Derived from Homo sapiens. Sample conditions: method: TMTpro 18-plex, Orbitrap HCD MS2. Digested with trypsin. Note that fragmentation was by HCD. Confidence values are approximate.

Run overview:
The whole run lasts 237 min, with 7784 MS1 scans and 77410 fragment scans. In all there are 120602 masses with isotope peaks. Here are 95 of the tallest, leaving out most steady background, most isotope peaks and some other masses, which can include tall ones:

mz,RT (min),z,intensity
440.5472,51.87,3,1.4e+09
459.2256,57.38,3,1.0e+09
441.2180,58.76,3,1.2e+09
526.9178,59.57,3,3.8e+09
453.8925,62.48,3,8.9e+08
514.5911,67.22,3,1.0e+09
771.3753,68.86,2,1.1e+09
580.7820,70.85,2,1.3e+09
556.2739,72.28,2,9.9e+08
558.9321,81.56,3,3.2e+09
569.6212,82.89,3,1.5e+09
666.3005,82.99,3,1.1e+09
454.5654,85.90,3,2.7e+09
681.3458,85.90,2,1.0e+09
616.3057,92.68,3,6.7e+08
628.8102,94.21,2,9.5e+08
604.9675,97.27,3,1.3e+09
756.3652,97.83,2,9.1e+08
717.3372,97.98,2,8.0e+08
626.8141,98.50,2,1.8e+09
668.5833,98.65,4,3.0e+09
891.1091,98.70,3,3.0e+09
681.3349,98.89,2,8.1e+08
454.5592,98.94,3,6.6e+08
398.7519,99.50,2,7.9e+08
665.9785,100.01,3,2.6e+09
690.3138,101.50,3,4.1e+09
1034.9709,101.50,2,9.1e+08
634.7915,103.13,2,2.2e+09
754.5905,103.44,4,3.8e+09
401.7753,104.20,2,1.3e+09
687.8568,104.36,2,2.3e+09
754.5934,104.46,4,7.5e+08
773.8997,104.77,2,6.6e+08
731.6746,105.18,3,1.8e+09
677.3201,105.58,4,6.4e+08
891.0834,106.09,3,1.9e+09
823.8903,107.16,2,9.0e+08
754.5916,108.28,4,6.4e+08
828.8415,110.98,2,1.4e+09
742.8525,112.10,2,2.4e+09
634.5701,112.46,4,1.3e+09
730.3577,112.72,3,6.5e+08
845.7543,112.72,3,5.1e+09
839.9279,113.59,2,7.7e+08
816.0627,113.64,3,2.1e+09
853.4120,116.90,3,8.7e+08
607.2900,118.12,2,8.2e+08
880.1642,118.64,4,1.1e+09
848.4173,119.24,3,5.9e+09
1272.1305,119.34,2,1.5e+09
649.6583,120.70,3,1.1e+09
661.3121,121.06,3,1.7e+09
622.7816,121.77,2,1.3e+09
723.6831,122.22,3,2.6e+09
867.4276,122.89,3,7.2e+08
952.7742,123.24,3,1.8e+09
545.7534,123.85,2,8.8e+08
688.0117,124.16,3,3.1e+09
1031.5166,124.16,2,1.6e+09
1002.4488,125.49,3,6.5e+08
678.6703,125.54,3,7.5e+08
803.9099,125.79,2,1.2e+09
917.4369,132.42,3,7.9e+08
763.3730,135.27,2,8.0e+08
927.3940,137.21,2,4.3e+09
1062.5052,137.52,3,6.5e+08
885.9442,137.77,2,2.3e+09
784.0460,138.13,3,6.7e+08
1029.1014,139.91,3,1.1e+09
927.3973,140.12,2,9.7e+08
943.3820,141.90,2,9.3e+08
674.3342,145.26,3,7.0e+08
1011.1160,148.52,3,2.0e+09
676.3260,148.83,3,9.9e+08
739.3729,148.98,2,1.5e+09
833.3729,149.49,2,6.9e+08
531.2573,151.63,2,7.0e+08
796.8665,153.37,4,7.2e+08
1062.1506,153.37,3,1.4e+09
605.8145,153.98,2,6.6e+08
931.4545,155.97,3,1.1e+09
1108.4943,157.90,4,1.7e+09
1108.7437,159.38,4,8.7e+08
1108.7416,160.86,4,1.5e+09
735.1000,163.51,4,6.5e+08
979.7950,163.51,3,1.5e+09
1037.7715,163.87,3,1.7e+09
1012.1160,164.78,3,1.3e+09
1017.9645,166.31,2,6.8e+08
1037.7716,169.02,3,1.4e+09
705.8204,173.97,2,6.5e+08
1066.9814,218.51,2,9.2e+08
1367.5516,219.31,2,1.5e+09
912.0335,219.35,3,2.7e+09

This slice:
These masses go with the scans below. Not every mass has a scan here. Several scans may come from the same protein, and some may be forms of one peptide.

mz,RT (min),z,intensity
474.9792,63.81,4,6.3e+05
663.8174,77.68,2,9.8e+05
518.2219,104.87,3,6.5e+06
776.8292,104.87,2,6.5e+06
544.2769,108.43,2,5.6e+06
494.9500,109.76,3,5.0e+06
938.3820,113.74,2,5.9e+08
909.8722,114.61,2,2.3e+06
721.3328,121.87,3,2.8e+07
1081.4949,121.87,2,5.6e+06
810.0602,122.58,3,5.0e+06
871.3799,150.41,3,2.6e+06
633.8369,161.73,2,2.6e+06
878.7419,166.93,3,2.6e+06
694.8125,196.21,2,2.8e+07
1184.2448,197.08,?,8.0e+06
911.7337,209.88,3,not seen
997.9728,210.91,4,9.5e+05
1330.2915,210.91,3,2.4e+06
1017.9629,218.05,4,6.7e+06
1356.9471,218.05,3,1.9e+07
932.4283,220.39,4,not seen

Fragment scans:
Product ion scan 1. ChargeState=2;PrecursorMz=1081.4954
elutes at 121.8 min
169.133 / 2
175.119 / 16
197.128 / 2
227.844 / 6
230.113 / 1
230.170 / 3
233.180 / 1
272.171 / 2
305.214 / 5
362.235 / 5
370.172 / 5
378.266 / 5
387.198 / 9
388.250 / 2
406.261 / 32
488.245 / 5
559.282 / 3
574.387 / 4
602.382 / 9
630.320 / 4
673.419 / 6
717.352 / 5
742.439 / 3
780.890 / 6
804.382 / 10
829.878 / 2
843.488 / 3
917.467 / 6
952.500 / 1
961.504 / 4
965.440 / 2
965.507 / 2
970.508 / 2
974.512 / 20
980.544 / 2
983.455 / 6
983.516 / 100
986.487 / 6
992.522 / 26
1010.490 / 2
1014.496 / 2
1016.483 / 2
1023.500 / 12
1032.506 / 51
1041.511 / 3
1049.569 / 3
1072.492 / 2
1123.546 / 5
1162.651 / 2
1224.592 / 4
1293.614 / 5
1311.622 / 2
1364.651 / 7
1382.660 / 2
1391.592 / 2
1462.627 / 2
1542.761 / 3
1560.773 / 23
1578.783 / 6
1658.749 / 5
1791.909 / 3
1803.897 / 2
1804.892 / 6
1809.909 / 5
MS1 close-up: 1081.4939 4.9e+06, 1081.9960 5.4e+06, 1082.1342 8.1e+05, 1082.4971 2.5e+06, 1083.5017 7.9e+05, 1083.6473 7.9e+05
Peak identities: 175.119 [y1+] | 387.198 [y3+] | 488.245 [y4+] | 559.282 [y5+] | 630.320 [y6+] | 717.352 [y7+] | 804.382 [y8+] | 917.467 [y9+] | 406.261 [b1+] | 602.382 [b3+] | 673.419 [b4+] | 370.172 [y3-NH3+] | 986.487 [y10-H3PO4+] | 1123.546 [y11-H3PO4+] | 1224.592 [y12-H3PO4+] | 1391.592 [y13-H3PO4+] | 1462.627 [y14-H3PO4+] | 1658.749 [y16-H3PO4+] | 829.878 [y16-H3PO4++] | 742.439 [b5-H3PO4+] | 843.488 [b6-H3PO4+] | 980.544 [b7-H3PO4+] | 378.266 [a1+] | 574.387 [a3+] | 1032.506 [prec-H3PO4++] | 1072.492 [prec-H2O++] | 169.133 [internal PV-CO] | 197.128 [internal PV] | 230.113 [internal SAA] | 305.214 [tag ion]
Putative peptide: [TMTpro]-TPVAS[Phospho]THS[Phospho]ISSAATPDR
Certainty: high, 98%
Protein: MAP/microtubule affinity-regulating kinase 3 (MARK3, P27448)

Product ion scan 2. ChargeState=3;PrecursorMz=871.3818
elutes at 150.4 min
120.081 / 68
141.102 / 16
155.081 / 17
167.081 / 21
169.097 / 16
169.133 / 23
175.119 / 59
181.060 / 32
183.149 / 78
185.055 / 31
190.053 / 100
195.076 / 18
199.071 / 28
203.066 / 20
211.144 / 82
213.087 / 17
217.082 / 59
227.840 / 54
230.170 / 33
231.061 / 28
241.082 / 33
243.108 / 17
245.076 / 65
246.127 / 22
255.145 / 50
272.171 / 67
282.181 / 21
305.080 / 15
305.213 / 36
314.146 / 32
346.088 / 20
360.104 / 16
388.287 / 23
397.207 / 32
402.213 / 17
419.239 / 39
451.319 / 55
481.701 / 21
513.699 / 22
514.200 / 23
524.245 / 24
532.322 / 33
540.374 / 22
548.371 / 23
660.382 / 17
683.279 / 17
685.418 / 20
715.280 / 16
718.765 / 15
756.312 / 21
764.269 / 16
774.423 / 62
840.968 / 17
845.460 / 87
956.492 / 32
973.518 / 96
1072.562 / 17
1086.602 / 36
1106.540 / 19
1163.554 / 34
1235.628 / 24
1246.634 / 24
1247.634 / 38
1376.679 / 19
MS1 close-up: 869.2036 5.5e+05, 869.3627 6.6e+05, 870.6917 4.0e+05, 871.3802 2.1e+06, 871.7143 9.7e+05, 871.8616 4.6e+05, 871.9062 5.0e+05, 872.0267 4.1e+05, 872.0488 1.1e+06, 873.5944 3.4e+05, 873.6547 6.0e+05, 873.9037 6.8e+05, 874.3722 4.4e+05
Peak identities: 175.119 [y1+] | 272.171 [y2+] | 419.239 [y3+] | 532.322 [y4+] | 660.382 [y5+] | 774.423 [y6+] | 845.460 [y7+] | 973.518 [y8+] | 1086.602 [y9+] | 1246.634 [y10+] | 190.053 [b1+] | 305.080 [b2+] | 255.145 [y2-NH3+] | 402.213 [y3-NH3+] | 956.492 [y8-NH3+] | 241.082 [b2-CH4SO+] | 756.312 [b6-CH4SO+] | 513.699 [b8-H3PO4++] | 314.146 [internal QAN] | 120.081 [imm. F] | 514.200 [b8-H3PO4++ iso1]
Putative peptide: [Acetyl]-M[Oxidation]DEETRHS[Phospho]LEC[Carbamidomethyl]IQANQIFPR
Certainty: medium, 65%
Alternatives: [Acetyl]-M[Oxidation]DEET[Phospho]RHSLEC[Carbamidomethyl]IQANQIFPR (very low, 35%)
Localization is not certain.
Protein: Phosphatidylinositol-3,5-bisphosphate 3-phosphatase MTMR3 (MTMR3, Q13615)

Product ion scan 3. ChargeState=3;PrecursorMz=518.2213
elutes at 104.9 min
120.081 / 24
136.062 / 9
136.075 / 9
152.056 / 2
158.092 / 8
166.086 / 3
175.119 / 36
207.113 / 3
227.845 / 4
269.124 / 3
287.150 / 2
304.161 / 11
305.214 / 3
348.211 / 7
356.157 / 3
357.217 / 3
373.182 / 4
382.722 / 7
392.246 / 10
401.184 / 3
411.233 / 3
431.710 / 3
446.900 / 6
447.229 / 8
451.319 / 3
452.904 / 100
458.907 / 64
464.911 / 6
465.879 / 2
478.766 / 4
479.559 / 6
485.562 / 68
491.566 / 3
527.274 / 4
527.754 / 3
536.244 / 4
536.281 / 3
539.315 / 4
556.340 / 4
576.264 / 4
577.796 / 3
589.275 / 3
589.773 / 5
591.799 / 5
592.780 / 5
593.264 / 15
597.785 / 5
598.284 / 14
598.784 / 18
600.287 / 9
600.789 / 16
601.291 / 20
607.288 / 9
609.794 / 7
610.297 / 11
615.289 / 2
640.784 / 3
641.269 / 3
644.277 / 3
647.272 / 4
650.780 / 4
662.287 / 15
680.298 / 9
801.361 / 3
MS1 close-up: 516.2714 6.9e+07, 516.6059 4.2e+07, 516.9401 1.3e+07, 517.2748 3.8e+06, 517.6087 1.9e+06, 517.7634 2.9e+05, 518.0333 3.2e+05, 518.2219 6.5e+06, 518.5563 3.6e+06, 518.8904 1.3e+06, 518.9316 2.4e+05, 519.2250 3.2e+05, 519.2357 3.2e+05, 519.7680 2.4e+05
Peak identities: 175.119 [y1+] | 304.161 [y2+] | 392.246 [b1+] | 539.315 [b2+] | 348.211 [b3++] | 431.710 [b4++] | 158.092 [y1-NH3+] | 373.182 [y3-H3PO4+] | 536.244 [y4-H3PO4+] | 593.264 [y5-H3PO4+] | 382.722 [b4-H3PO4++] | 411.233 [b5-H3PO4++] | 576.264 [b7-H3PO4++] | 640.784 [b8-H3PO4++] | 485.562 [prec-H3PO4+++] | 120.081 [imm. F] | 136.075 [imm. Y] | 305.214 [tag ion]
Putative peptide: [TMTpro]-SFRS[Phospho]GYS[Phospho]ER
Certainty: fairly high, 85%
Protein: Tight junction protein 2 (TJP2, Q9UDY2)

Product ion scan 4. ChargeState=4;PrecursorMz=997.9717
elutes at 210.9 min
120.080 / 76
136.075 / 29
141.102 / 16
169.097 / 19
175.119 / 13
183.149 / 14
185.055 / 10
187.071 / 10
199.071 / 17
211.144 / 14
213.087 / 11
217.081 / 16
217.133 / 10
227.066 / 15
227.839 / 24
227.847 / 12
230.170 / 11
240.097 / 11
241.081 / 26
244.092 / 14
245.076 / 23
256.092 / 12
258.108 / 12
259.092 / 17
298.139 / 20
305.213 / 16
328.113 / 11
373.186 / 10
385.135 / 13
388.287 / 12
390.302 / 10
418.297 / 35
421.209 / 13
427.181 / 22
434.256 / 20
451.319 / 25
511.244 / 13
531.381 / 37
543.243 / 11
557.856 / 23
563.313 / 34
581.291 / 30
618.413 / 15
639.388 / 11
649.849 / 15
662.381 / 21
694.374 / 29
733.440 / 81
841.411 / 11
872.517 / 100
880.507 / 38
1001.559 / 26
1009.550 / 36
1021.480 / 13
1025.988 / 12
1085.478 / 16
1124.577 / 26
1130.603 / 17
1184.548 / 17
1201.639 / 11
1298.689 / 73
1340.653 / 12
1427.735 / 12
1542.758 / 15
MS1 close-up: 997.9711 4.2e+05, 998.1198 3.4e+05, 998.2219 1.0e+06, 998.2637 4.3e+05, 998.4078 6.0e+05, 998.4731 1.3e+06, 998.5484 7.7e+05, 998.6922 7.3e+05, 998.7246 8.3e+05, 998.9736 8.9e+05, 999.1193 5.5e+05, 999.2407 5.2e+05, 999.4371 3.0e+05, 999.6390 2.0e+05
Peak identities: 175.119 [y1+] | 563.313 [y5+] | 662.381 [y6+] | 872.517 [y8+] | 1001.559 [y9+] | 1130.603 [y10+] | 1201.639 [y11+] | 1298.689 [y12+] | 649.849 [y12++] | 1427.735 [y13+] | 1542.758 [y14+] | 418.297 [b1+] | 531.381 [b2+] | 618.413 [b3+] | 733.440 [b4+] | 880.507 [b5+] | 1009.550 [b6+] | 1124.577 [b7+] | 1340.653 [b9+] | 390.302 [a1+] | 141.102 [internal PA-CO] | 169.097 [internal PA] | 183.149 [internal PL-CO] | 187.071 [internal GE] | 199.071 [internal DT-H2O] | 211.144 [internal PL] | 217.081 [internal DT] | 227.066 [internal ED-H2O] | 241.081 [internal EE-H2O] | 244.092 [internal NE] | 245.076 [internal ED] | 259.092 [internal EE] | 298.139 [internal EPA] | 427.181 [internal EPAE] | 120.080 [imm. F] | 136.075 [imm. Y] | 305.213 [tag ion]
Putative peptide: [TMTpro]-LISDFEDTDGEGGAYTDNELDEPAEEPLVSSITR
Certainty: high, 99%
Protein: Tight junction protein 2 (TJP2, Q9UDY2)

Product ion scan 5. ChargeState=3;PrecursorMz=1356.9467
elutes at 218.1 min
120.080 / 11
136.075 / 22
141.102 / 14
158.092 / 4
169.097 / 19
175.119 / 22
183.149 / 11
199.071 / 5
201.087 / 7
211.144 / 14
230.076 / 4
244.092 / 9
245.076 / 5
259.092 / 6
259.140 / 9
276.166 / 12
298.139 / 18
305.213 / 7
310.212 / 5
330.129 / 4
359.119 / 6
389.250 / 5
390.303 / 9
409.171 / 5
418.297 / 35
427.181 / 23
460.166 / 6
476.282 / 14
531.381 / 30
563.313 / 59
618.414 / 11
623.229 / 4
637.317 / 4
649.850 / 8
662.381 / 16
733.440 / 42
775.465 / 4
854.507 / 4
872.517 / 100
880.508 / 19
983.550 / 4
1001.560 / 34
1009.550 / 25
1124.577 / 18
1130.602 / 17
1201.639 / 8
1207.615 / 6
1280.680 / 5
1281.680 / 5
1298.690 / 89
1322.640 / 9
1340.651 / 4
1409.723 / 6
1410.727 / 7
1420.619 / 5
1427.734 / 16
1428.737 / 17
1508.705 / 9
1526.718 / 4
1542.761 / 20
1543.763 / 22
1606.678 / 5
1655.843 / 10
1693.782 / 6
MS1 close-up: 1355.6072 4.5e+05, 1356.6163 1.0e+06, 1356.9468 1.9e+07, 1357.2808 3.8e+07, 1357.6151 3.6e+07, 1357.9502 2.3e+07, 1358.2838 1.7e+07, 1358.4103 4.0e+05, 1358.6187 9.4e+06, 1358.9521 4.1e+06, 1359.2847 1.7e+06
Against scan 4, the neutral mass is about 79.96 Da heavier. Recurring here: that scan's y8+, y9+, y10+, y11+, y12+, y12++, y13+ and y14+. Moved by the same mass: scan 4's b9+ to 1420.619.
Peak identities: 175.119 [y1+] | 276.166 [y2+] | 389.250 [y3+] | 476.282 [y4+] | 563.313 [y5+] | 662.381 [y6+] | 775.465 [y7+] | 872.517 [y8+] | 1001.560 [y9+] | 1130.602 [y10+] | 1201.639 [y11+] | 1298.690 [y12+] | 649.850 [y12++] | 1427.734 [y13+] | 1542.761 [y14+] | 1655.843 [y15+] | 418.297 [b1+] | 531.381 [b2+] | 618.414 [b3+] | 733.440 [b4+] | 880.508 [b5+] | 1009.550 [b6+] | 1124.577 [b7+] | 1420.619 [b9+] | 1606.678 [b11+] | 158.092 [y1-NH3+] | 259.140 [y2-NH3+] | 854.507 [y8-H2O+] | 983.550 [y9-H2O+] | 1280.680 [y12-H2O+] | 1409.723 [y13-H2O+] | 1207.615 [b8-H3PO4+] | 1322.640 [b9-H3PO4+] | 1508.705 [b11-H3PO4+] | 1693.782 [b14-H3PO4+] | 390.303 [a1+] | 141.102 [internal PA-CO] | 169.097 [internal PA] | 183.149 [internal PL-CO] | 201.087 [internal AE] | 211.144 [internal PL] | 230.076 [internal DN] | 244.092 [internal NE] | 245.076 [internal ED] | 259.092 [internal EE] | 298.139 [internal EPA] | 310.212 [internal PLV] | 330.129 [internal AEE] | 359.119 [internal DNE] | 427.181 [internal EPAE] | 460.166 [internal TDNE] | 637.317 [internal PAEEPL] | 120.080 [imm. F] | 136.075 [imm. Y] | 305.213 [tag ion] | 1281.680 [y12-H2O+ iso1] | 1410.727 [y13-H2O+ iso1] | 1428.737 [y13+ iso1] | 1543.763 [y14+ iso1]
Putative peptide: [TMTpro]-LISDFEDT[Phospho]DGEGGAYTDNELDEPAEEPLVSSITR
Certainty: fairly high, 90%
Alternatives: [TMTpro]-LISDFEDTDGEGGAYT[Phospho]DNELDEPAEEPLVSSITR (very low, 5%)
Localization is not certain.
Protein: Tight junction protein 2 (TJP2, Q9UDY2)

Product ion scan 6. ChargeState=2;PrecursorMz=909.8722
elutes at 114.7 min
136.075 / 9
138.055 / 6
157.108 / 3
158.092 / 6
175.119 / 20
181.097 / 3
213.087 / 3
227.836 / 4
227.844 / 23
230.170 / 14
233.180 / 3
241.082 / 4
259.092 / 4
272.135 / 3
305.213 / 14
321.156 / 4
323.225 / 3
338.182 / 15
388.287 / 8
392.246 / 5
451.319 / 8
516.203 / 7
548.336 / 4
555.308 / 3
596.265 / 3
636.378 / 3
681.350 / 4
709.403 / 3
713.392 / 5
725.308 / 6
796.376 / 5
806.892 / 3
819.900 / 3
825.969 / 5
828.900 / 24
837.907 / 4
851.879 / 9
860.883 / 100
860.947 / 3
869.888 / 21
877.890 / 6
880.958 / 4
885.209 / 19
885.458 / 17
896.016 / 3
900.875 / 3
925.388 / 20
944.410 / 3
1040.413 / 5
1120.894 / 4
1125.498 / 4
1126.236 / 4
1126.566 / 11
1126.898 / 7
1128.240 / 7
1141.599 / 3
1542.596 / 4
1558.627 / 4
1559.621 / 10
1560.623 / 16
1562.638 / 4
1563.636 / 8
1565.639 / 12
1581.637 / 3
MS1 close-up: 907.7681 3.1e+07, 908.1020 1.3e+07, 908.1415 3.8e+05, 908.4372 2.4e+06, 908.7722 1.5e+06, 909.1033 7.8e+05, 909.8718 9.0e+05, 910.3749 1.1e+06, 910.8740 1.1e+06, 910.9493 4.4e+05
Peak identities: 175.119 [y1+] | 338.182 [y2+] | 596.265 [y4+] | 725.308 [y5+] | 925.388 [y7+] | 1040.413 [y8+] | 392.246 [b1+] | 555.308 [b2+] | 157.108 [y1-H2O+] | 158.092 [y1-NH3+] | 321.156 [y2-NH3+] | 681.350 [b4-H3PO4+] | 796.376 [b5-H3PO4+] | 1125.498 [b8-H3PO4+] | 860.883 [prec-H3PO4++] | 136.075 [imm. Y] | 305.213 [tag ion]
Putative peptide: [TMTpro]-SYGS[Phospho]DAEEEEYR
Certainty: high, 99%
Protein: Tight junction protein 2 (TJP2, Q9UDY2)

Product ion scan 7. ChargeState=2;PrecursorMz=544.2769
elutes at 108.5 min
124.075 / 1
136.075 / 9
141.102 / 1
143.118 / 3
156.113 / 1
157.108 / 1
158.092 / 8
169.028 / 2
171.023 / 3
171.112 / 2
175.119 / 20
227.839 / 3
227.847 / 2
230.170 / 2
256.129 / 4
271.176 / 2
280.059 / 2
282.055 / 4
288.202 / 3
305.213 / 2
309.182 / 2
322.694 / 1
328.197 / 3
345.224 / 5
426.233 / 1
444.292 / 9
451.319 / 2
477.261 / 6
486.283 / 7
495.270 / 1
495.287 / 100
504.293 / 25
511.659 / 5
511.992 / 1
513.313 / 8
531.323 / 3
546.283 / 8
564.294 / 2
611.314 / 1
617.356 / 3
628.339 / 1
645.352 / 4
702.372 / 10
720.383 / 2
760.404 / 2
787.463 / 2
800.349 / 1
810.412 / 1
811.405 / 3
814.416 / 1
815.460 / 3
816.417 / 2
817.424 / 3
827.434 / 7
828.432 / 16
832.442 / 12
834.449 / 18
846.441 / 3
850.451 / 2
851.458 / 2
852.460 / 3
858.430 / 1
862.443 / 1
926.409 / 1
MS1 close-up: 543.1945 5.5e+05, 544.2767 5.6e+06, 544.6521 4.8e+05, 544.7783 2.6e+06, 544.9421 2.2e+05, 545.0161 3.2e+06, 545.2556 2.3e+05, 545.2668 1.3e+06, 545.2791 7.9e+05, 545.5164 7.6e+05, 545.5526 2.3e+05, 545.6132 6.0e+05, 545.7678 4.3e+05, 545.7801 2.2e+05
Peak identities: 175.119 [y1+] | 288.202 [y2+] | 345.224 [y3+] | 444.292 [y4+] | 477.261 [b2+] | 800.349 [b5+] | 157.108 [y1-H2O+] | 158.092 [y1-NH3+] | 271.176 [y2-NH3+] | 328.197 [y3-NH3+] | 513.313 [y5-H3PO4+] | 628.339 [y6-H3PO4+] | 546.283 [b3-H3PO4+] | 645.352 [b4-H3PO4+] | 702.372 [b5-H3PO4+] | 815.460 [b6-H3PO4+] | 495.287 [prec-H3PO4++] | 143.118 [internal GL-CO] | 171.112 [internal GL] | 305.213 [tag ion]
Putative peptide: [TMTpro]-GDS[Phospho]VGLR
Certainty: high, 99%
Protein: Tight junction protein 2 (TJP2, Q9UDY2) (or a close relative)

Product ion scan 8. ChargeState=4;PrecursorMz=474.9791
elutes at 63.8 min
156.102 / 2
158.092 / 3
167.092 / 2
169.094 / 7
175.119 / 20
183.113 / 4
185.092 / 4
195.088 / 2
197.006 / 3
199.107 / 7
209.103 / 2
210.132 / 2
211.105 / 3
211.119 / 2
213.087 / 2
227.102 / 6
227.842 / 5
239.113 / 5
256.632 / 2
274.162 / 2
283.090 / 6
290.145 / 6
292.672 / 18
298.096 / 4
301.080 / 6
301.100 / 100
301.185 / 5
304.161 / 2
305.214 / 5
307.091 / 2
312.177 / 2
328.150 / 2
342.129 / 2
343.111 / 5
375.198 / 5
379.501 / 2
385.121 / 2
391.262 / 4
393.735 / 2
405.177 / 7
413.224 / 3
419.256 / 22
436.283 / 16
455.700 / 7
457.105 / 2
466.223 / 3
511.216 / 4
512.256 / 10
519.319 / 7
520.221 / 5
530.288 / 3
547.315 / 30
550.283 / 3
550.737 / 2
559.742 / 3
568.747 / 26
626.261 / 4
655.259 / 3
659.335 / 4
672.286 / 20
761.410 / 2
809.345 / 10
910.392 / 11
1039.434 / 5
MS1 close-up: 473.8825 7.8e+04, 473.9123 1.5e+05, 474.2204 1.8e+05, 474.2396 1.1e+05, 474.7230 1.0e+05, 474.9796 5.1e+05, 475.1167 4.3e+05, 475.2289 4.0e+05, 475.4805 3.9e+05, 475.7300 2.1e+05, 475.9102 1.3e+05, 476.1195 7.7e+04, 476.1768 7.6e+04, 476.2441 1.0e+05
Peak identities: 175.119 [y1+] | 304.161 [y2+] | 375.198 [y3+] | 512.256 [y4+] | 256.632 [y4++] | 672.286 [y5+] | 809.345 [y6+] | 405.177 [y6++] | 910.392 [y7+] | 455.700 [y7++] | 1039.434 [y8+] | 520.221 [y8++] | 568.747 [y9++] | 379.501 [y9+++] | 626.261 [y10++] | 419.256 [b1+] | 547.315 [b2+] | 761.410 [b4+] | 158.092 [y1-NH3+] | 655.259 [y5-NH3+] | 511.216 [y8-H2O++] | 559.742 [y9-H2O++] | 530.288 [b2-NH3+] | 391.262 [a1+] | 519.319 [a2+] | 185.092 [internal DP-CO] | 199.107 [internal PE-CO] | 209.103 [internal HA] | 211.119 [internal TH-CO] | 213.087 [internal DP] | 227.102 [internal PE] | 239.113 [internal TH] | 298.096 [internal HC[Carbamidomethyl]] | 328.150 [internal PET] | 342.129 [internal DPE] | 305.214 [tag ion]
Putative peptide: [TMTpro]-NQVDPETHC[Carbamidomethyl]HAER
Certainty: high, 99%
Protein: DNA dC->dU-editing enzyme APOBEC-3D (APOBEC3D, Q96AK3) (or a close relative)

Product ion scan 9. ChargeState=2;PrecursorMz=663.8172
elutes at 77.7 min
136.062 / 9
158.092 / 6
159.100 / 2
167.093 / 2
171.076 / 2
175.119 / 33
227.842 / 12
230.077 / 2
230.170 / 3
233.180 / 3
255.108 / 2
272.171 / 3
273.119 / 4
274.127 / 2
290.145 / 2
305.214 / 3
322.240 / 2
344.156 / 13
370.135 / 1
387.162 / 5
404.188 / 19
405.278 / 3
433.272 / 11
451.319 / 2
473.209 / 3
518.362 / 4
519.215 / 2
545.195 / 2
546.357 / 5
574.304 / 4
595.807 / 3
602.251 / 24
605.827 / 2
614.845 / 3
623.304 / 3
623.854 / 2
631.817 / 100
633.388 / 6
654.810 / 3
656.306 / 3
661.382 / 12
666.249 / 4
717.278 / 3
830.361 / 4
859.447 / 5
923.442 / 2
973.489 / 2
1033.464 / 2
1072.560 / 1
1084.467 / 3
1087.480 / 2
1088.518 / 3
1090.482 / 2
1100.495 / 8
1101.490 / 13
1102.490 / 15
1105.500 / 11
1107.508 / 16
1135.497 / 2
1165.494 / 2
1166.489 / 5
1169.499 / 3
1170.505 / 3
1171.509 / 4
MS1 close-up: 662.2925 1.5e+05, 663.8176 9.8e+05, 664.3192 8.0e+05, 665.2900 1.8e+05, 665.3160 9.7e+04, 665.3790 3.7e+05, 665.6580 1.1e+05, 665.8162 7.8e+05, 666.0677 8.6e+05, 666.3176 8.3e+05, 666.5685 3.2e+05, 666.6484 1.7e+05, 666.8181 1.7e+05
Peak identities: 175.119 [y1+] | 290.145 [y2+] | 404.188 [y3+] | 519.215 [y4+] | 666.249 [y5+] | 433.272 [b1+] | 546.357 [b2+] | 661.382 [b3+] | 923.442 [b5+] | 158.092 [y1-NH3+] | 273.119 [y2-NH3+] | 387.162 [y3-NH3+] | 602.251 [y5-CH4SO+] | 717.278 [y6-CH4SO+] | 830.361 [y7-CH4SO+] | 859.447 [b5-CH4SO+] | 973.489 [b6-CH4SO+] | 1088.518 [b7-CH4SO+] | 1135.497 [b7-NH3+] | 405.278 [a1+] | 518.362 [a2+] | 633.388 [a3+] | 631.817 [prec-CH4SO++] | 654.810 [prec-H2O++] | 305.214 [tag ion]
Putative peptide: [TMTpro]-QIDM[Oxidation]DNDR
Certainty: high, 99%
Protein: Peptidyl-prolyl cis-trans isomerase FKBP7 (FKBP7, Q9Y680)

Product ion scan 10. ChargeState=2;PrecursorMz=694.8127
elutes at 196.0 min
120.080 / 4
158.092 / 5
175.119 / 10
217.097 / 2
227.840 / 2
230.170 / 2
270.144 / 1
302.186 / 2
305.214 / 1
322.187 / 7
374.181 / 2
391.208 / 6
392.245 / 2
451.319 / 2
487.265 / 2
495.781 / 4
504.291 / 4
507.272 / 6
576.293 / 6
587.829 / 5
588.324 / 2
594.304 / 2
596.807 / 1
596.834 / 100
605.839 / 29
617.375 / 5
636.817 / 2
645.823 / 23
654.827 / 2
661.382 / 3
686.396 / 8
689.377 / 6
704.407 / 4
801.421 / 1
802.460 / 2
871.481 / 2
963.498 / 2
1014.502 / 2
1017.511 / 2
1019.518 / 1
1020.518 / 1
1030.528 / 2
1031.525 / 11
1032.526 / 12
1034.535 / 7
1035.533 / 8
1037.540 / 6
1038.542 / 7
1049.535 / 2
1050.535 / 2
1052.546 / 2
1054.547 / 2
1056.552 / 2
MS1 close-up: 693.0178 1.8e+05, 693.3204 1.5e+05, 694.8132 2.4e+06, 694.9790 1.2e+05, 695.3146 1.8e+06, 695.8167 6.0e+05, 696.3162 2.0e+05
Peak identities: 175.119 [y1+] | 322.187 [y2+] | 392.245 [b1+] | 507.272 [b2+] | 158.092 [y1-NH3+] | 391.208 [y3-H3PO4+] | 504.291 [y4-H3PO4+] | 617.375 [y5-H3PO4+] | 576.293 [b3-H3PO4+] | 689.377 [b4-H3PO4+] | 802.460 [b5-H3PO4+] | 645.823 [prec-H3PO4++] | 120.080 [imm. F] | 305.214 [tag ion]
Putative peptide: [TMTpro]-SDS[Phospho]LLS[Phospho]FR
Certainty: high, 98%
Protein: Cdc42 effector protein 1 (CDC42EP1, Q00587)

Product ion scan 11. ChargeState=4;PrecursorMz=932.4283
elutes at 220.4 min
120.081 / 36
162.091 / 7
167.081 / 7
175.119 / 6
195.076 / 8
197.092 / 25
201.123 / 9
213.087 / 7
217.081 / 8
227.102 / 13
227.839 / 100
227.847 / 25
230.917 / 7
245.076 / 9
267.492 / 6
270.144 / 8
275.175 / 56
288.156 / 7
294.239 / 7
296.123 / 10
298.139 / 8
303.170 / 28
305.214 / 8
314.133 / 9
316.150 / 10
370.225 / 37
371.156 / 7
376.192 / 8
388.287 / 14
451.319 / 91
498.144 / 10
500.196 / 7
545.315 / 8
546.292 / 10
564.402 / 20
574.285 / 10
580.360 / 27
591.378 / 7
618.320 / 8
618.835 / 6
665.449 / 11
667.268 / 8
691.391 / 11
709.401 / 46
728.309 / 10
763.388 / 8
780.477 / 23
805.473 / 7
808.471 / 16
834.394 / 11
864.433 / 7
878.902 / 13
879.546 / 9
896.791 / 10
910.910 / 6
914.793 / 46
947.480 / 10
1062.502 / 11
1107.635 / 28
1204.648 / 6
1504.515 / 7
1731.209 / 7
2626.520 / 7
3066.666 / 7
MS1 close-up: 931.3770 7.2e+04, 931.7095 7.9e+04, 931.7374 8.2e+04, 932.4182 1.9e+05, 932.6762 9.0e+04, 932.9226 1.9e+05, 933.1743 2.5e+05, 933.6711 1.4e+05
Peak identities: 175.119 [y1+] | 376.192 [y3+] | 618.320 [y5+] | 834.394 [y7+] | 947.480 [y8+] | 1062.502 [y9+] | 763.388 [b4+] | 864.433 [b5+] | 1204.648 [b8+] | 305.214 [tag ion]
Putative peptide: [TMTpro]-DSQQTLINIPS[Phospho]LNDS[Phospho]DSEIEDISEIESNR with an M+1 precursor
Certainty: very low, 30%
Alternatives: [TMTpro]-DSQQTLINIPS[Phospho]LNDSDS[Phospho]EIEDISEIESNR with an M+1 precursor (very low, 25%); [TMTpro]-DSQQTLINIPSLNDS[Phospho]DS[Phospho]EIEDISEIESNR with an M+1 precursor (very low, 20%)
Localization is not certain.
Protein: Tight junction protein 2 (TJP2, Q9UDY2), if the peptide is right

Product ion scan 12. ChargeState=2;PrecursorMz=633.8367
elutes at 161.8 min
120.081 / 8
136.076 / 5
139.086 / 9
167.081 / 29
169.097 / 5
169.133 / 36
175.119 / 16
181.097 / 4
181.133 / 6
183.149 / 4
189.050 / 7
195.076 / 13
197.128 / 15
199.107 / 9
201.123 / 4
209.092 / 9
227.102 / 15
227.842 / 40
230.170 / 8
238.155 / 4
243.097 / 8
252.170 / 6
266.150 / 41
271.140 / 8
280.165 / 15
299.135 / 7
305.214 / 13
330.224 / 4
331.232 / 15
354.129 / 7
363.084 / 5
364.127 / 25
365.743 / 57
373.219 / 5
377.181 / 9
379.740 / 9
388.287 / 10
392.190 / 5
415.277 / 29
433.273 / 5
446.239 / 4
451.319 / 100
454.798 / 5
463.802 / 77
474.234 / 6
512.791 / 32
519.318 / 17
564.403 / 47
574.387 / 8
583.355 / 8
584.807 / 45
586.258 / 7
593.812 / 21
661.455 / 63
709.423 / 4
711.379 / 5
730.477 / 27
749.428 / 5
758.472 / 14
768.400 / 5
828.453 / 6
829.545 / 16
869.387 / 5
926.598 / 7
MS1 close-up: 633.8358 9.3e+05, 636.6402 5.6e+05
Peak identities: 451.319 [y1+] | 564.403 [y2+] | 661.455 [y3+] | 828.453 [y4+] | 512.791 [y6++] | 243.097 [b2+] | 730.477 [y4-H3PO4+] | 365.743 [y4-H3PO4++] | 829.545 [y5-H3PO4+] | 415.277 [y5-H3PO4++] | 926.598 [y6-H3PO4+] | 463.802 [y6-H3PO4++] | 169.133 [internal PV-CO] | 197.128 [internal PV] | 199.107 [internal EP-CO] | 209.092 [internal EP-H2O] | 227.102 [internal EP] | 364.127 [internal PVS[Phospho]] | 305.214 [tag ion]
Putative peptide: [Acetyl]-AEPVS[Phospho]PLK[TMTpro]
Certainty: high, 99%
Protein: Mitofusin-1 (MFN1, Q8IWA4)

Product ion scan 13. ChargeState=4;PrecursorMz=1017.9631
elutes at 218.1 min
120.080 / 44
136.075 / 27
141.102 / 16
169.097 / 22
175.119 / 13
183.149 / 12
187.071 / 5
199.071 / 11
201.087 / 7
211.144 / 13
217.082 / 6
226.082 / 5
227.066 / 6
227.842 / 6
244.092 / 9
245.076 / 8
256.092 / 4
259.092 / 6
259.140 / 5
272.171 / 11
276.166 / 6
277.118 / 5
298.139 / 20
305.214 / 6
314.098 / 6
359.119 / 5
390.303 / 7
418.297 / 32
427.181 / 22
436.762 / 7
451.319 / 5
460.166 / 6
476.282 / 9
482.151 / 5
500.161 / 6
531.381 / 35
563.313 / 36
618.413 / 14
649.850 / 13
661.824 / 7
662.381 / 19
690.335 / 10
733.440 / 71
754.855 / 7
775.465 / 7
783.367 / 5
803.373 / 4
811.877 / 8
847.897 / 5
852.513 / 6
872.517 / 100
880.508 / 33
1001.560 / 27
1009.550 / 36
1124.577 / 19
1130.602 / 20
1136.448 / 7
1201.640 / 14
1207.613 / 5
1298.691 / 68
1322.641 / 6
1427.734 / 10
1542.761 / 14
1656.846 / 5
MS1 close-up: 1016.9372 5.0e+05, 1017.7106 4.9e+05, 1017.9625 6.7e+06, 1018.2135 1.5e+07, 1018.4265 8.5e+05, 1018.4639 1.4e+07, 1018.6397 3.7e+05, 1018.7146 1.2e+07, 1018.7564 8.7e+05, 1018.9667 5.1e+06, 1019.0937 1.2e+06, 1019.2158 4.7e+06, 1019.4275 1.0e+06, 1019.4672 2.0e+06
The same neutral mass as scan 5, at another charge and at about the same time. Shared peaks include that scan's y8+, y9+, y10+, y11+, y12+, y12++, y13+ and y14+.
Peak identities: 175.119 [y1+] | 276.166 [y2+] | 476.282 [y4+] | 563.313 [y5+] | 662.381 [y6+] | 775.465 [y7+] | 872.517 [y8+] | 436.762 [y8++] | 1001.560 [y9+] | 1130.602 [y10+] | 1201.640 [y11+] | 1298.691 [y12+] | 649.850 [y12++] | 1427.734 [y13+] | 1542.761 [y14+] | 418.297 [b1+] | 531.381 [b2+] | 618.413 [b3+] | 733.440 [b4+] | 880.508 [b5+] | 1009.550 [b6+] | 1124.577 [b7+] | 259.140 [y2-NH3+] | 1207.613 [b8-H3PO4+] | 1322.641 [b9-H3PO4+] | 390.303 [a1+] | 852.513 [a5+] | 141.102 [internal PA-CO] | 169.097 [internal PA] | 183.149 [internal PL-CO] | 187.071 [internal GE] | 199.071 [internal TD-H2O] | 201.087 [internal AE] | 211.144 [internal PL] | 217.082 [internal TD] | 226.082 [internal NE-H2O] | 227.066 [internal ED-H2O] | 244.092 [internal NE] | 245.076 [internal ED] | 259.092 [internal EE] | 277.118 [internal FE] | 298.139 [internal EPA] | 359.119 [internal DNE] | 427.181 [internal EPAE] | 460.166 [internal TDNE] | 120.080 [imm. F] | 136.075 [imm. Y] | 305.214 [tag ion]
Putative peptide: [TMTpro]-LISDFEDT[Phospho]DGEGGAYTDNELDEPAEEPLVSSITR
Certainty: high, 99%
Protein: Tight junction protein 2 (TJP2, Q9UDY2)

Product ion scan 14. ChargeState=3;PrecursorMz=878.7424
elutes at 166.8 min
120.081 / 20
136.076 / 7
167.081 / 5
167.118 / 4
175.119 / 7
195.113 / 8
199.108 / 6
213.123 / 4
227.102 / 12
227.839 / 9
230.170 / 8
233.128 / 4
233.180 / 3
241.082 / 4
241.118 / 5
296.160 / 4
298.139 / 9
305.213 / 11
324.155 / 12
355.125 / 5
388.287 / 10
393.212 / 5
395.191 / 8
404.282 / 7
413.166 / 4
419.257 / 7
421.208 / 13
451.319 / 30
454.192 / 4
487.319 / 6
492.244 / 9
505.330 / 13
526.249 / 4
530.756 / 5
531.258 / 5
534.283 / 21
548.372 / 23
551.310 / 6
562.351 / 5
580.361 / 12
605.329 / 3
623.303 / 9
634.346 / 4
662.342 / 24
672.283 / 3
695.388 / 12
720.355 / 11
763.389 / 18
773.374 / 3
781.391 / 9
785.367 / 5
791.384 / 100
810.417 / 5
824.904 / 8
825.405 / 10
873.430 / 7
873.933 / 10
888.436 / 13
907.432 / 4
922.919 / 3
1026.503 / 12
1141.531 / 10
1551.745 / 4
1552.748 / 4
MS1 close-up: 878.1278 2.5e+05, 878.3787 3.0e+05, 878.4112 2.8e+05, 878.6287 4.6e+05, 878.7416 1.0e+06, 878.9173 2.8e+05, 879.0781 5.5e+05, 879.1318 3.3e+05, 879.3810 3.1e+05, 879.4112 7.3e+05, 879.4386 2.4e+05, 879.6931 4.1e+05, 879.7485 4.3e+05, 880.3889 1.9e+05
Peak identities: 451.319 [y1+] | 580.361 [y2+] | 695.388 [y3+] | 810.417 [y4+] | 419.257 [b1+] | 534.283 [b2+] | 662.342 [b3+] | 791.384 [b4+] | 888.436 [b5+] | 562.351 [y2-H2O+] | 1026.503 [y6-H3PO4+] | 1141.531 [y7-H3PO4+] | 1551.745 [y11-H3PO4+] | 824.904 [y12-H3PO4++] | 873.430 [y13-H3PO4++] | 773.374 [b4-H2O+] | 634.346 [a3+] | 763.389 [a4+] | 167.118 [internal PP-CO] | 195.113 [internal PP] | 199.108 [internal EP-CO] | 227.102 [internal EP] | 298.139 [internal PEA] | 324.155 [internal EPP] | 395.191 [internal PPEA] | 421.208 [internal EPPP] | 492.244 [internal PPPEA] | 526.249 [internal PEALD] | 605.329 [internal PPPEAL] | 623.303 [internal PPEALD] | 120.081 [imm. F] | 305.213 [tag ion] | 825.405 [y12-H3PO4++ iso1] | 873.933 [y13-H3PO4++ iso1] | 1552.748 [y11-H3PO4+ iso1]
Putative peptide: [TMTpro]-NDQEPPPEALDFS[Phospho]DDEK[TMTpro]
Certainty: high, 99%
Protein: H/ACA ribonucleoprotein complex non-core subunit NAF1 (NAF1, Q96HR8)

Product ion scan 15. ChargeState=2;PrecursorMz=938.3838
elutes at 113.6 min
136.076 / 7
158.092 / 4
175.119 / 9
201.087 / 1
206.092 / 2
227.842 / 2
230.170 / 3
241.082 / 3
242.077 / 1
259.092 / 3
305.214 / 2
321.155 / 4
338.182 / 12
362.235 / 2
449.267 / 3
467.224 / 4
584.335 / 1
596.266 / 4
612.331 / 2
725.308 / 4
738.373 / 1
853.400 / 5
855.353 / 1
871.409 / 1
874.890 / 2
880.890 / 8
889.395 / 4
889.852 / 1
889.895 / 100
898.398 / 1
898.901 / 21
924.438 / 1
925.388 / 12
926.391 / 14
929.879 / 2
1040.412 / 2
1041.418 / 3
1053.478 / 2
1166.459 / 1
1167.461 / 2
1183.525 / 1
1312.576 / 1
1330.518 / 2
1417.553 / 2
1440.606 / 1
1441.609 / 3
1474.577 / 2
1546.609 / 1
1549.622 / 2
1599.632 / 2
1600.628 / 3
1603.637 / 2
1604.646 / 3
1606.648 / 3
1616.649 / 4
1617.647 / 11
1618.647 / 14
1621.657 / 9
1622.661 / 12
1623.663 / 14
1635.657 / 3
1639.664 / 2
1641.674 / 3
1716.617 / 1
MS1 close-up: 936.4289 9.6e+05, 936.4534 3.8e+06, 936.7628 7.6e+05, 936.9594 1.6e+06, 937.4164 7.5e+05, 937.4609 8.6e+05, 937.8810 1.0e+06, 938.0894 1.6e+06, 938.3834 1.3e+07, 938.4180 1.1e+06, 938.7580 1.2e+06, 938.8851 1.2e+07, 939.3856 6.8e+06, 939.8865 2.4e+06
Compared with scan 6, this peptide measures about 57.02 Da heavier. The peaks in common include scan 6's y1+, y2+, y4+, y5+, y7+ and y8+. Shifted by that mass: that scan's b1+ to 449.267 (b2+ here), b2+ to 612.331 (b3+ here).
Peak identities: 175.119 [y1+] | 338.182 [y2+] | 467.224 [y3+] | 596.266 [y4+] | 725.308 [y5+] | 925.388 [y7+] | 1040.412 [y8+] | 362.235 [b1+] | 449.267 [b2+] | 612.331 [b3+] | 158.092 [y1-NH3+] | 321.155 [y2-NH3+] | 1166.459 [y10-H3PO4+] | 738.373 [b5-H3PO4+] | 853.400 [b6-H3PO4+] | 924.438 [b7-H3PO4+] | 1053.478 [b8-H3PO4+] | 1440.606 [b11-H3PO4+] | 584.335 [a3+] | 889.395 [prec-H3PO4++] | 136.076 [imm. Y] | 305.214 [tag ion]
Putative peptide: [TMTpro]-GSYGS[Phospho]DAEEEEYR
Certainty: high, 99%
Protein: Tight junction protein 2 (TJP2, Q9UDY2)

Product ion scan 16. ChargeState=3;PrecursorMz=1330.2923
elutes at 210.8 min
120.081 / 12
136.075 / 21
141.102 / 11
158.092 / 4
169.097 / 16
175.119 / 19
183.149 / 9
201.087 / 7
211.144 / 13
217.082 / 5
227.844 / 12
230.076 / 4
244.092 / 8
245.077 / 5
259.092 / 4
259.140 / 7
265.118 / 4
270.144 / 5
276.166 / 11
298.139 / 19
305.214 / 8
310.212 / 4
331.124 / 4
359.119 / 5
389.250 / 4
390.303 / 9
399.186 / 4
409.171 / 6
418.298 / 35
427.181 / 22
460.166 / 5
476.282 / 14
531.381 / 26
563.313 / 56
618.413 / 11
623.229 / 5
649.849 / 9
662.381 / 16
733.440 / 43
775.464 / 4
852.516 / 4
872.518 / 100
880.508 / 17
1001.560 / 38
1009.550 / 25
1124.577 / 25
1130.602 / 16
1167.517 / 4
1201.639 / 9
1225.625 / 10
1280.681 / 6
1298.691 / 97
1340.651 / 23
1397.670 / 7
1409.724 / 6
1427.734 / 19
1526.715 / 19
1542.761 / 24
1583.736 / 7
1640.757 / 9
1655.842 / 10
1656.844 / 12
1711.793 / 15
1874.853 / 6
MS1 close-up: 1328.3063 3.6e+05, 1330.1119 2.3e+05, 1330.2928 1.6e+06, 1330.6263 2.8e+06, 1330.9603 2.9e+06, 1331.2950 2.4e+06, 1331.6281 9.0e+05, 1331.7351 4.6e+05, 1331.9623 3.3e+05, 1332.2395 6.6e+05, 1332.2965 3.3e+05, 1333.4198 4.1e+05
The same neutral mass as scan 4, at another charge and at about the same time. Recurring here: scan 4's y8+, y9+, y10+, y11+, y12+, y12++, y13+ and y14+.
Peak identities: 175.119 [y1+] | 276.166 [y2+] | 389.250 [y3+] | 476.282 [y4+] | 563.313 [y5+] | 662.381 [y6+] | 775.464 [y7+] | 872.518 [y8+] | 1001.560 [y9+] | 1130.602 [y10+] | 1201.639 [y11+] | 1298.691 [y12+] | 649.849 [y12++] | 1427.734 [y13+] | 1542.761 [y14+] | 1655.842 [y15+] | 418.298 [b1+] | 531.381 [b2+] | 618.413 [b3+] | 733.440 [b4+] | 880.508 [b5+] | 1009.550 [b6+] | 1124.577 [b7+] | 1225.625 [b8+] | 1340.651 [b9+] | 1397.670 [b10+] | 1526.715 [b11+] | 1583.736 [b12+] | 1640.757 [b13+] | 1711.793 [b14+] | 1874.853 [b15+] | 158.092 [y1-NH3+] | 259.140 [y2-NH3+] | 1280.681 [y12-H2O+] | 1409.724 [y13-H2O+] | 390.303 [a1+] | 852.516 [a5+] | 141.102 [internal PA-CO] | 169.097 [internal PA] | 183.149 [internal PL-CO] | 201.087 [internal AE] | 211.144 [internal PL] | 217.082 [internal DT] | 230.076 [internal DN] | 244.092 [internal NE] | 245.077 [internal ED] | 259.092 [internal EE] | 265.118 [internal YT] | 298.139 [internal EPA] | 310.212 [internal PLV] | 331.124 [internal TDN] | 359.119 [internal DNE] | 427.181 [internal EPAE] | 460.166 [internal TDNE] | 120.081 [imm. F] | 136.075 [imm. Y] | 305.214 [tag ion] | 1656.844 [y15+ iso1]
Putative peptide: [TMTpro]-LISDFEDTDGEGGAYTDNELDEPAEEPLVSSITR
Certainty: high, 99%
Protein: Tight junction protein 2 (TJP2, Q9UDY2)

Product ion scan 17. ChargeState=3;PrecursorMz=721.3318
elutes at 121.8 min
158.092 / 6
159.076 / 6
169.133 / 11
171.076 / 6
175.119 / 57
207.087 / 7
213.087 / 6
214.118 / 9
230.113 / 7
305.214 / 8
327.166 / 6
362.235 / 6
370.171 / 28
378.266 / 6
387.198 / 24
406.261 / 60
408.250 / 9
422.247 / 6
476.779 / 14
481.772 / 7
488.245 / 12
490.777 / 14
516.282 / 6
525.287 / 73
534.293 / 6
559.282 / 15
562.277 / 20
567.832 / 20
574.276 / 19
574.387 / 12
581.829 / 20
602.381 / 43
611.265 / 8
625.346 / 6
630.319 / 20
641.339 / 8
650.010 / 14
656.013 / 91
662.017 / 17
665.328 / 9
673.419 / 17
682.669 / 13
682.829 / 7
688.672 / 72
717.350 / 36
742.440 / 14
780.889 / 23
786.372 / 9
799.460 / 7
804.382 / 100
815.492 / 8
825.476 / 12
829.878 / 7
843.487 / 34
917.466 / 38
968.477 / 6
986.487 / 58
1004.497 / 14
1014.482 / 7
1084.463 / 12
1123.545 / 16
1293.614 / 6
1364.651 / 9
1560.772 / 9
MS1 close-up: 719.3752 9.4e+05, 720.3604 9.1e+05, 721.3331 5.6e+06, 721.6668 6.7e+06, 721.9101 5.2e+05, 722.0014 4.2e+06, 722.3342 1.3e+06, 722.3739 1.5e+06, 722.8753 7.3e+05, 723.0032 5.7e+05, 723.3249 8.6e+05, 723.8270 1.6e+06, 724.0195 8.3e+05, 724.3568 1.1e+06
The same neutral mass as scan 1, in a different charge state and at about the same time. The peaks in common include that scan's y1+, y3+, y4+, y5+, y6+, y7+, y8+ and y9+.
Peak identities: 175.119 [y1+] | 387.198 [y3+] | 488.245 [y4+] | 559.282 [y5+] | 630.319 [y6+] | 717.350 [y7+] | 804.382 [y8+] | 917.466 [y9+] | 1084.463 [y10+] | 611.265 [y11++] | 406.261 [b1+] | 602.381 [b3+] | 673.419 [b4+] | 158.092 [y1-NH3+] | 370.171 [y3-NH3+] | 786.372 [y8-H2O+] | 986.487 [y10-H3PO4+] | 1123.545 [y11-H3PO4+] | 562.277 [y11-H3PO4++] | 829.878 [y16-H3PO4++] | 742.440 [b5-H3PO4+] | 843.487 [b6-H3PO4+] | 490.777 [b7-H3PO4++] | 574.276 [b8-H3PO4++] | 378.266 [a1+] | 574.387 [a3+] | 688.672 [prec-H3PO4+++] | 159.076 [internal SA] | 213.087 [internal PD] | 230.113 [internal SAA] | 305.214 [tag ion]
Putative peptide: [TMTpro]-TPVAS[Phospho]THS[Phospho]ISSAATPDR
Certainty: fairly high, 95%
Alternatives: [TMTpro]-TPVAST[Phospho]HS[Phospho]ISSAATPDR (very low, 5%)
Localization is not certain.
Protein: MAP/microtubule affinity-regulating kinase 3 (MARK3, P27448)

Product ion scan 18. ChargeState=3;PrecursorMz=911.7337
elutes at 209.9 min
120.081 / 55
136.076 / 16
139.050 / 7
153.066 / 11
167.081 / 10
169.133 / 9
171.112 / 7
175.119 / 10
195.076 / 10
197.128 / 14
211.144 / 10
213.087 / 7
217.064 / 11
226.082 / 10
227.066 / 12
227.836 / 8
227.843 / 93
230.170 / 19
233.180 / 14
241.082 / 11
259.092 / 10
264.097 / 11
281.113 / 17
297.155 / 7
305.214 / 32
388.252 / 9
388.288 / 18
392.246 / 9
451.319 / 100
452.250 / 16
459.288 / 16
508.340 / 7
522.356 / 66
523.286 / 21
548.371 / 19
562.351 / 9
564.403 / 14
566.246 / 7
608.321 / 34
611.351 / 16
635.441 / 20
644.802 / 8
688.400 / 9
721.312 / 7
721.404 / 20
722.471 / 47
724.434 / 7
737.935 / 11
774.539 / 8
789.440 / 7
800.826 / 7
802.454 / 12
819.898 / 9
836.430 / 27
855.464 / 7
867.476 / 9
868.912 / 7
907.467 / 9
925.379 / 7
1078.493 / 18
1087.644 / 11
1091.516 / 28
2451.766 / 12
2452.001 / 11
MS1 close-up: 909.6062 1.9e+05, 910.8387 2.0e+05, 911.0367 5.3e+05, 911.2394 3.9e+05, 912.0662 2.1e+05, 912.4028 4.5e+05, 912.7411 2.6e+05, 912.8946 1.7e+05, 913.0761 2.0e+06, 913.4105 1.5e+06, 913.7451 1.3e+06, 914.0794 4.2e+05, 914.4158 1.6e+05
Peak identities: 451.319 [y1+] | 522.356 [y2+] | 635.441 [y3+] | 722.471 [y4+] | 392.246 [b1+] | 608.321 [b3+] | 721.404 [b4+] | 836.430 [b5+] | 907.467 [b6+] | 1091.516 [b8-H3PO4+] | 305.214 [tag ion]
Putative peptide: [TMTpro]-SSELDAS[Phospho]DSS[Phospho]S[Phospho]SSNLSLAK[TMTpro]
Certainty: very low, 10%
Alternatives: [TMTpro]-SSELDAS[Phospho]DSSSS[Phospho]S[Phospho]NLSLAK[TMTpro] (very low, 10%); [TMTpro]-SSELDAS[Phospho]DSSS[Phospho]S[Phospho]SNLSLAK[TMTpro] (very low, 10%); [TMTpro]-SSELDAS[Phospho]DS[Phospho]S[Phospho]SSSNLSLAK[TMTpro] (very low, 10%)
Localization is not certain.
Protein: MAP/microtubule affinity-regulating kinase 3 (MARK3, P27448), if the peptide is right

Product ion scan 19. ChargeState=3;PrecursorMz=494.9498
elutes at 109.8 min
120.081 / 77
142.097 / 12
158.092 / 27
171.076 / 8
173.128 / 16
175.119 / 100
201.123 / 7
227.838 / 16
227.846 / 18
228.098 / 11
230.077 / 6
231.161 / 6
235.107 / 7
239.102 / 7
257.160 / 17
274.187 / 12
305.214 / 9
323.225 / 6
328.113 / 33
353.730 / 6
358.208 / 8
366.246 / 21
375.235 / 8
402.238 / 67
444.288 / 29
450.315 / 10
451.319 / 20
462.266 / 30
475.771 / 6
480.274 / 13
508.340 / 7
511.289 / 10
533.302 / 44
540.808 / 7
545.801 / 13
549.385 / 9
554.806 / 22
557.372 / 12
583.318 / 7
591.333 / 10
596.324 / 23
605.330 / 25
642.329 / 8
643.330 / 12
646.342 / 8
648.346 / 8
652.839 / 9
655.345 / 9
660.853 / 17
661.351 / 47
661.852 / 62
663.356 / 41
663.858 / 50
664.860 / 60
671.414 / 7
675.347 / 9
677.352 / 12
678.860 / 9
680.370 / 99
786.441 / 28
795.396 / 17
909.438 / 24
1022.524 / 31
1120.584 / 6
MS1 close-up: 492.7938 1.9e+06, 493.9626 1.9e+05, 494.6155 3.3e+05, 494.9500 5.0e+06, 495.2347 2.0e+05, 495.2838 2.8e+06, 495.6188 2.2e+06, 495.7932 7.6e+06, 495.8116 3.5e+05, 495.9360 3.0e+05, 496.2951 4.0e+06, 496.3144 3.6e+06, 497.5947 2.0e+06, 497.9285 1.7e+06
Peak identities: 175.119 [y1+] | 274.187 [y2+] | 375.235 [y3+] | 462.266 [y4+] | 533.302 [y5+] | 680.370 [y6+] | 795.396 [y7+] | 909.438 [y8+] | 1022.524 [y9+] | 231.161 [b1++] | 402.238 [b4++] | 475.771 [b5++] | 511.289 [b6++] | 554.806 [b7++] | 605.330 [b8++] | 158.092 [y1-NH3+] | 257.160 [y2-NH3+] | 358.208 [y3-NH3+] | 557.372 [b2-NH3+] | 671.414 [b3-NH3+] | 786.441 [b4-NH3+] | 545.801 [b7-H2O++] | 596.324 [b8-H2O++] | 173.128 [internal TV-CO] | 201.123 [internal TV] | 230.077 [internal ND] | 120.081 [imm. F] | 305.214 [tag ion]
Putative peptide: [TMTpro]-RLNDFASTVR
Certainty: high, 99%
Protein: Cytochrome c oxidase subunit 5A, mitochondrial (COX5A, P20674)

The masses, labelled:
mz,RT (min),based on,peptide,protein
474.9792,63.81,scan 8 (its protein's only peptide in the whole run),[TMTpro]-NQVDPETHC[Carbamidomethyl]HAER,APOBEC3D (or a close relative) (rests on one peptide)
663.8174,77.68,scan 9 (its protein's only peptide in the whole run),[TMTpro]-QIDM[Oxidation]DNDR,FKBP7 (rests on one peptide)
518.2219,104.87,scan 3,[TMTpro]-SFRS[Phospho]GYS[Phospho]ER,TJP2
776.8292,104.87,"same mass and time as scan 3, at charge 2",[TMTpro]-SFRS[Phospho]GYS[Phospho]ER,TJP2
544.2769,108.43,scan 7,[TMTpro]-GDS[Phospho]VGLR,TJP2 (or a close relative)
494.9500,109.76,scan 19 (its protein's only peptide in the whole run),[TMTpro]-RLNDFASTVR,COX5A (rests on one peptide)
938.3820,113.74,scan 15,[TMTpro]-GSYGS[Phospho]DAEEEEYR,TJP2
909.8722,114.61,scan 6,[TMTpro]-SYGS[Phospho]DAEEEEYR,TJP2
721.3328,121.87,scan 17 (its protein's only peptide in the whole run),[TMTpro]-TPVAS[Phospho]THS[Phospho]ISSAATPDR (site uncertain),MARK3 (rests on one peptide)
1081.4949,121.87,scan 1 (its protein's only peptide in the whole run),[TMTpro]-TPVAS[Phospho]THS[Phospho]ISSAATPDR,MARK3 (rests on one peptide)
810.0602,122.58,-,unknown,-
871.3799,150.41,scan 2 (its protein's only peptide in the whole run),[Acetyl]-M[Oxidation]DEETRHS[Phospho]LEC[Carbamidomethyl]IQANQIFPR (site uncertain),MTMR3 (rests on one peptide)
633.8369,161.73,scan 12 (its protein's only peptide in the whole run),[Acetyl]-AEPVS[Phospho]PLK[TMTpro],MFN1 (rests on one peptide)
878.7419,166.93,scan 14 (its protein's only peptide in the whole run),[TMTpro]-NDQEPPPEALDFS[Phospho]DDEK[TMTpro],NAF1 (rests on one peptide)
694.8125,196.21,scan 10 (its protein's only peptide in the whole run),[TMTpro]-SDS[Phospho]LLS[Phospho]FR,CDC42EP1 (rests on one peptide)
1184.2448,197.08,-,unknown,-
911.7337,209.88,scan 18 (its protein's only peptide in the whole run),[TMTpro]-SSELDAS[Phospho]DSS[Phospho]S[Phospho]SSNLSLAK[TMTpro] (only a guess),"MARK3, if the peptide is right (rests on one peptide)"
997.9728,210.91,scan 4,[TMTpro]-LISDFEDTDGEGGAYTDNELDEPAEEPLVSSITR,TJP2
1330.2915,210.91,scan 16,[TMTpro]-LISDFEDTDGEGGAYTDNELDEPAEEPLVSSITR,TJP2
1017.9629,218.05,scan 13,[TMTpro]-LISDFEDT[Phospho]DGEGGAYTDNELDEPAEEPLVSSITR,TJP2
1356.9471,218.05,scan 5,[TMTpro]-LISDFEDT[Phospho]DGEGGAYTDNELDEPAEEPLVSSITR (site uncertain),TJP2
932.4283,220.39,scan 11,[TMTpro]-DSQQTLINIPS[Phospho]LNDS[Phospho]DSEIEDISEIESNR with an M+1 precursor (only a guess),"TJP2, if the peptide is right"

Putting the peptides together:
- Scans 3, 4, 5, 6, 7, 13, 15 and 16: 5 peptides of Tight junction protein 2 (TJP2, Q9UDY2). These scans cover residues 150-158, 518-524, 918-951 and 1155-1167 of its 1190 residues. 1 of the peptides could also come from a close relative. Scan 11 may belong here too.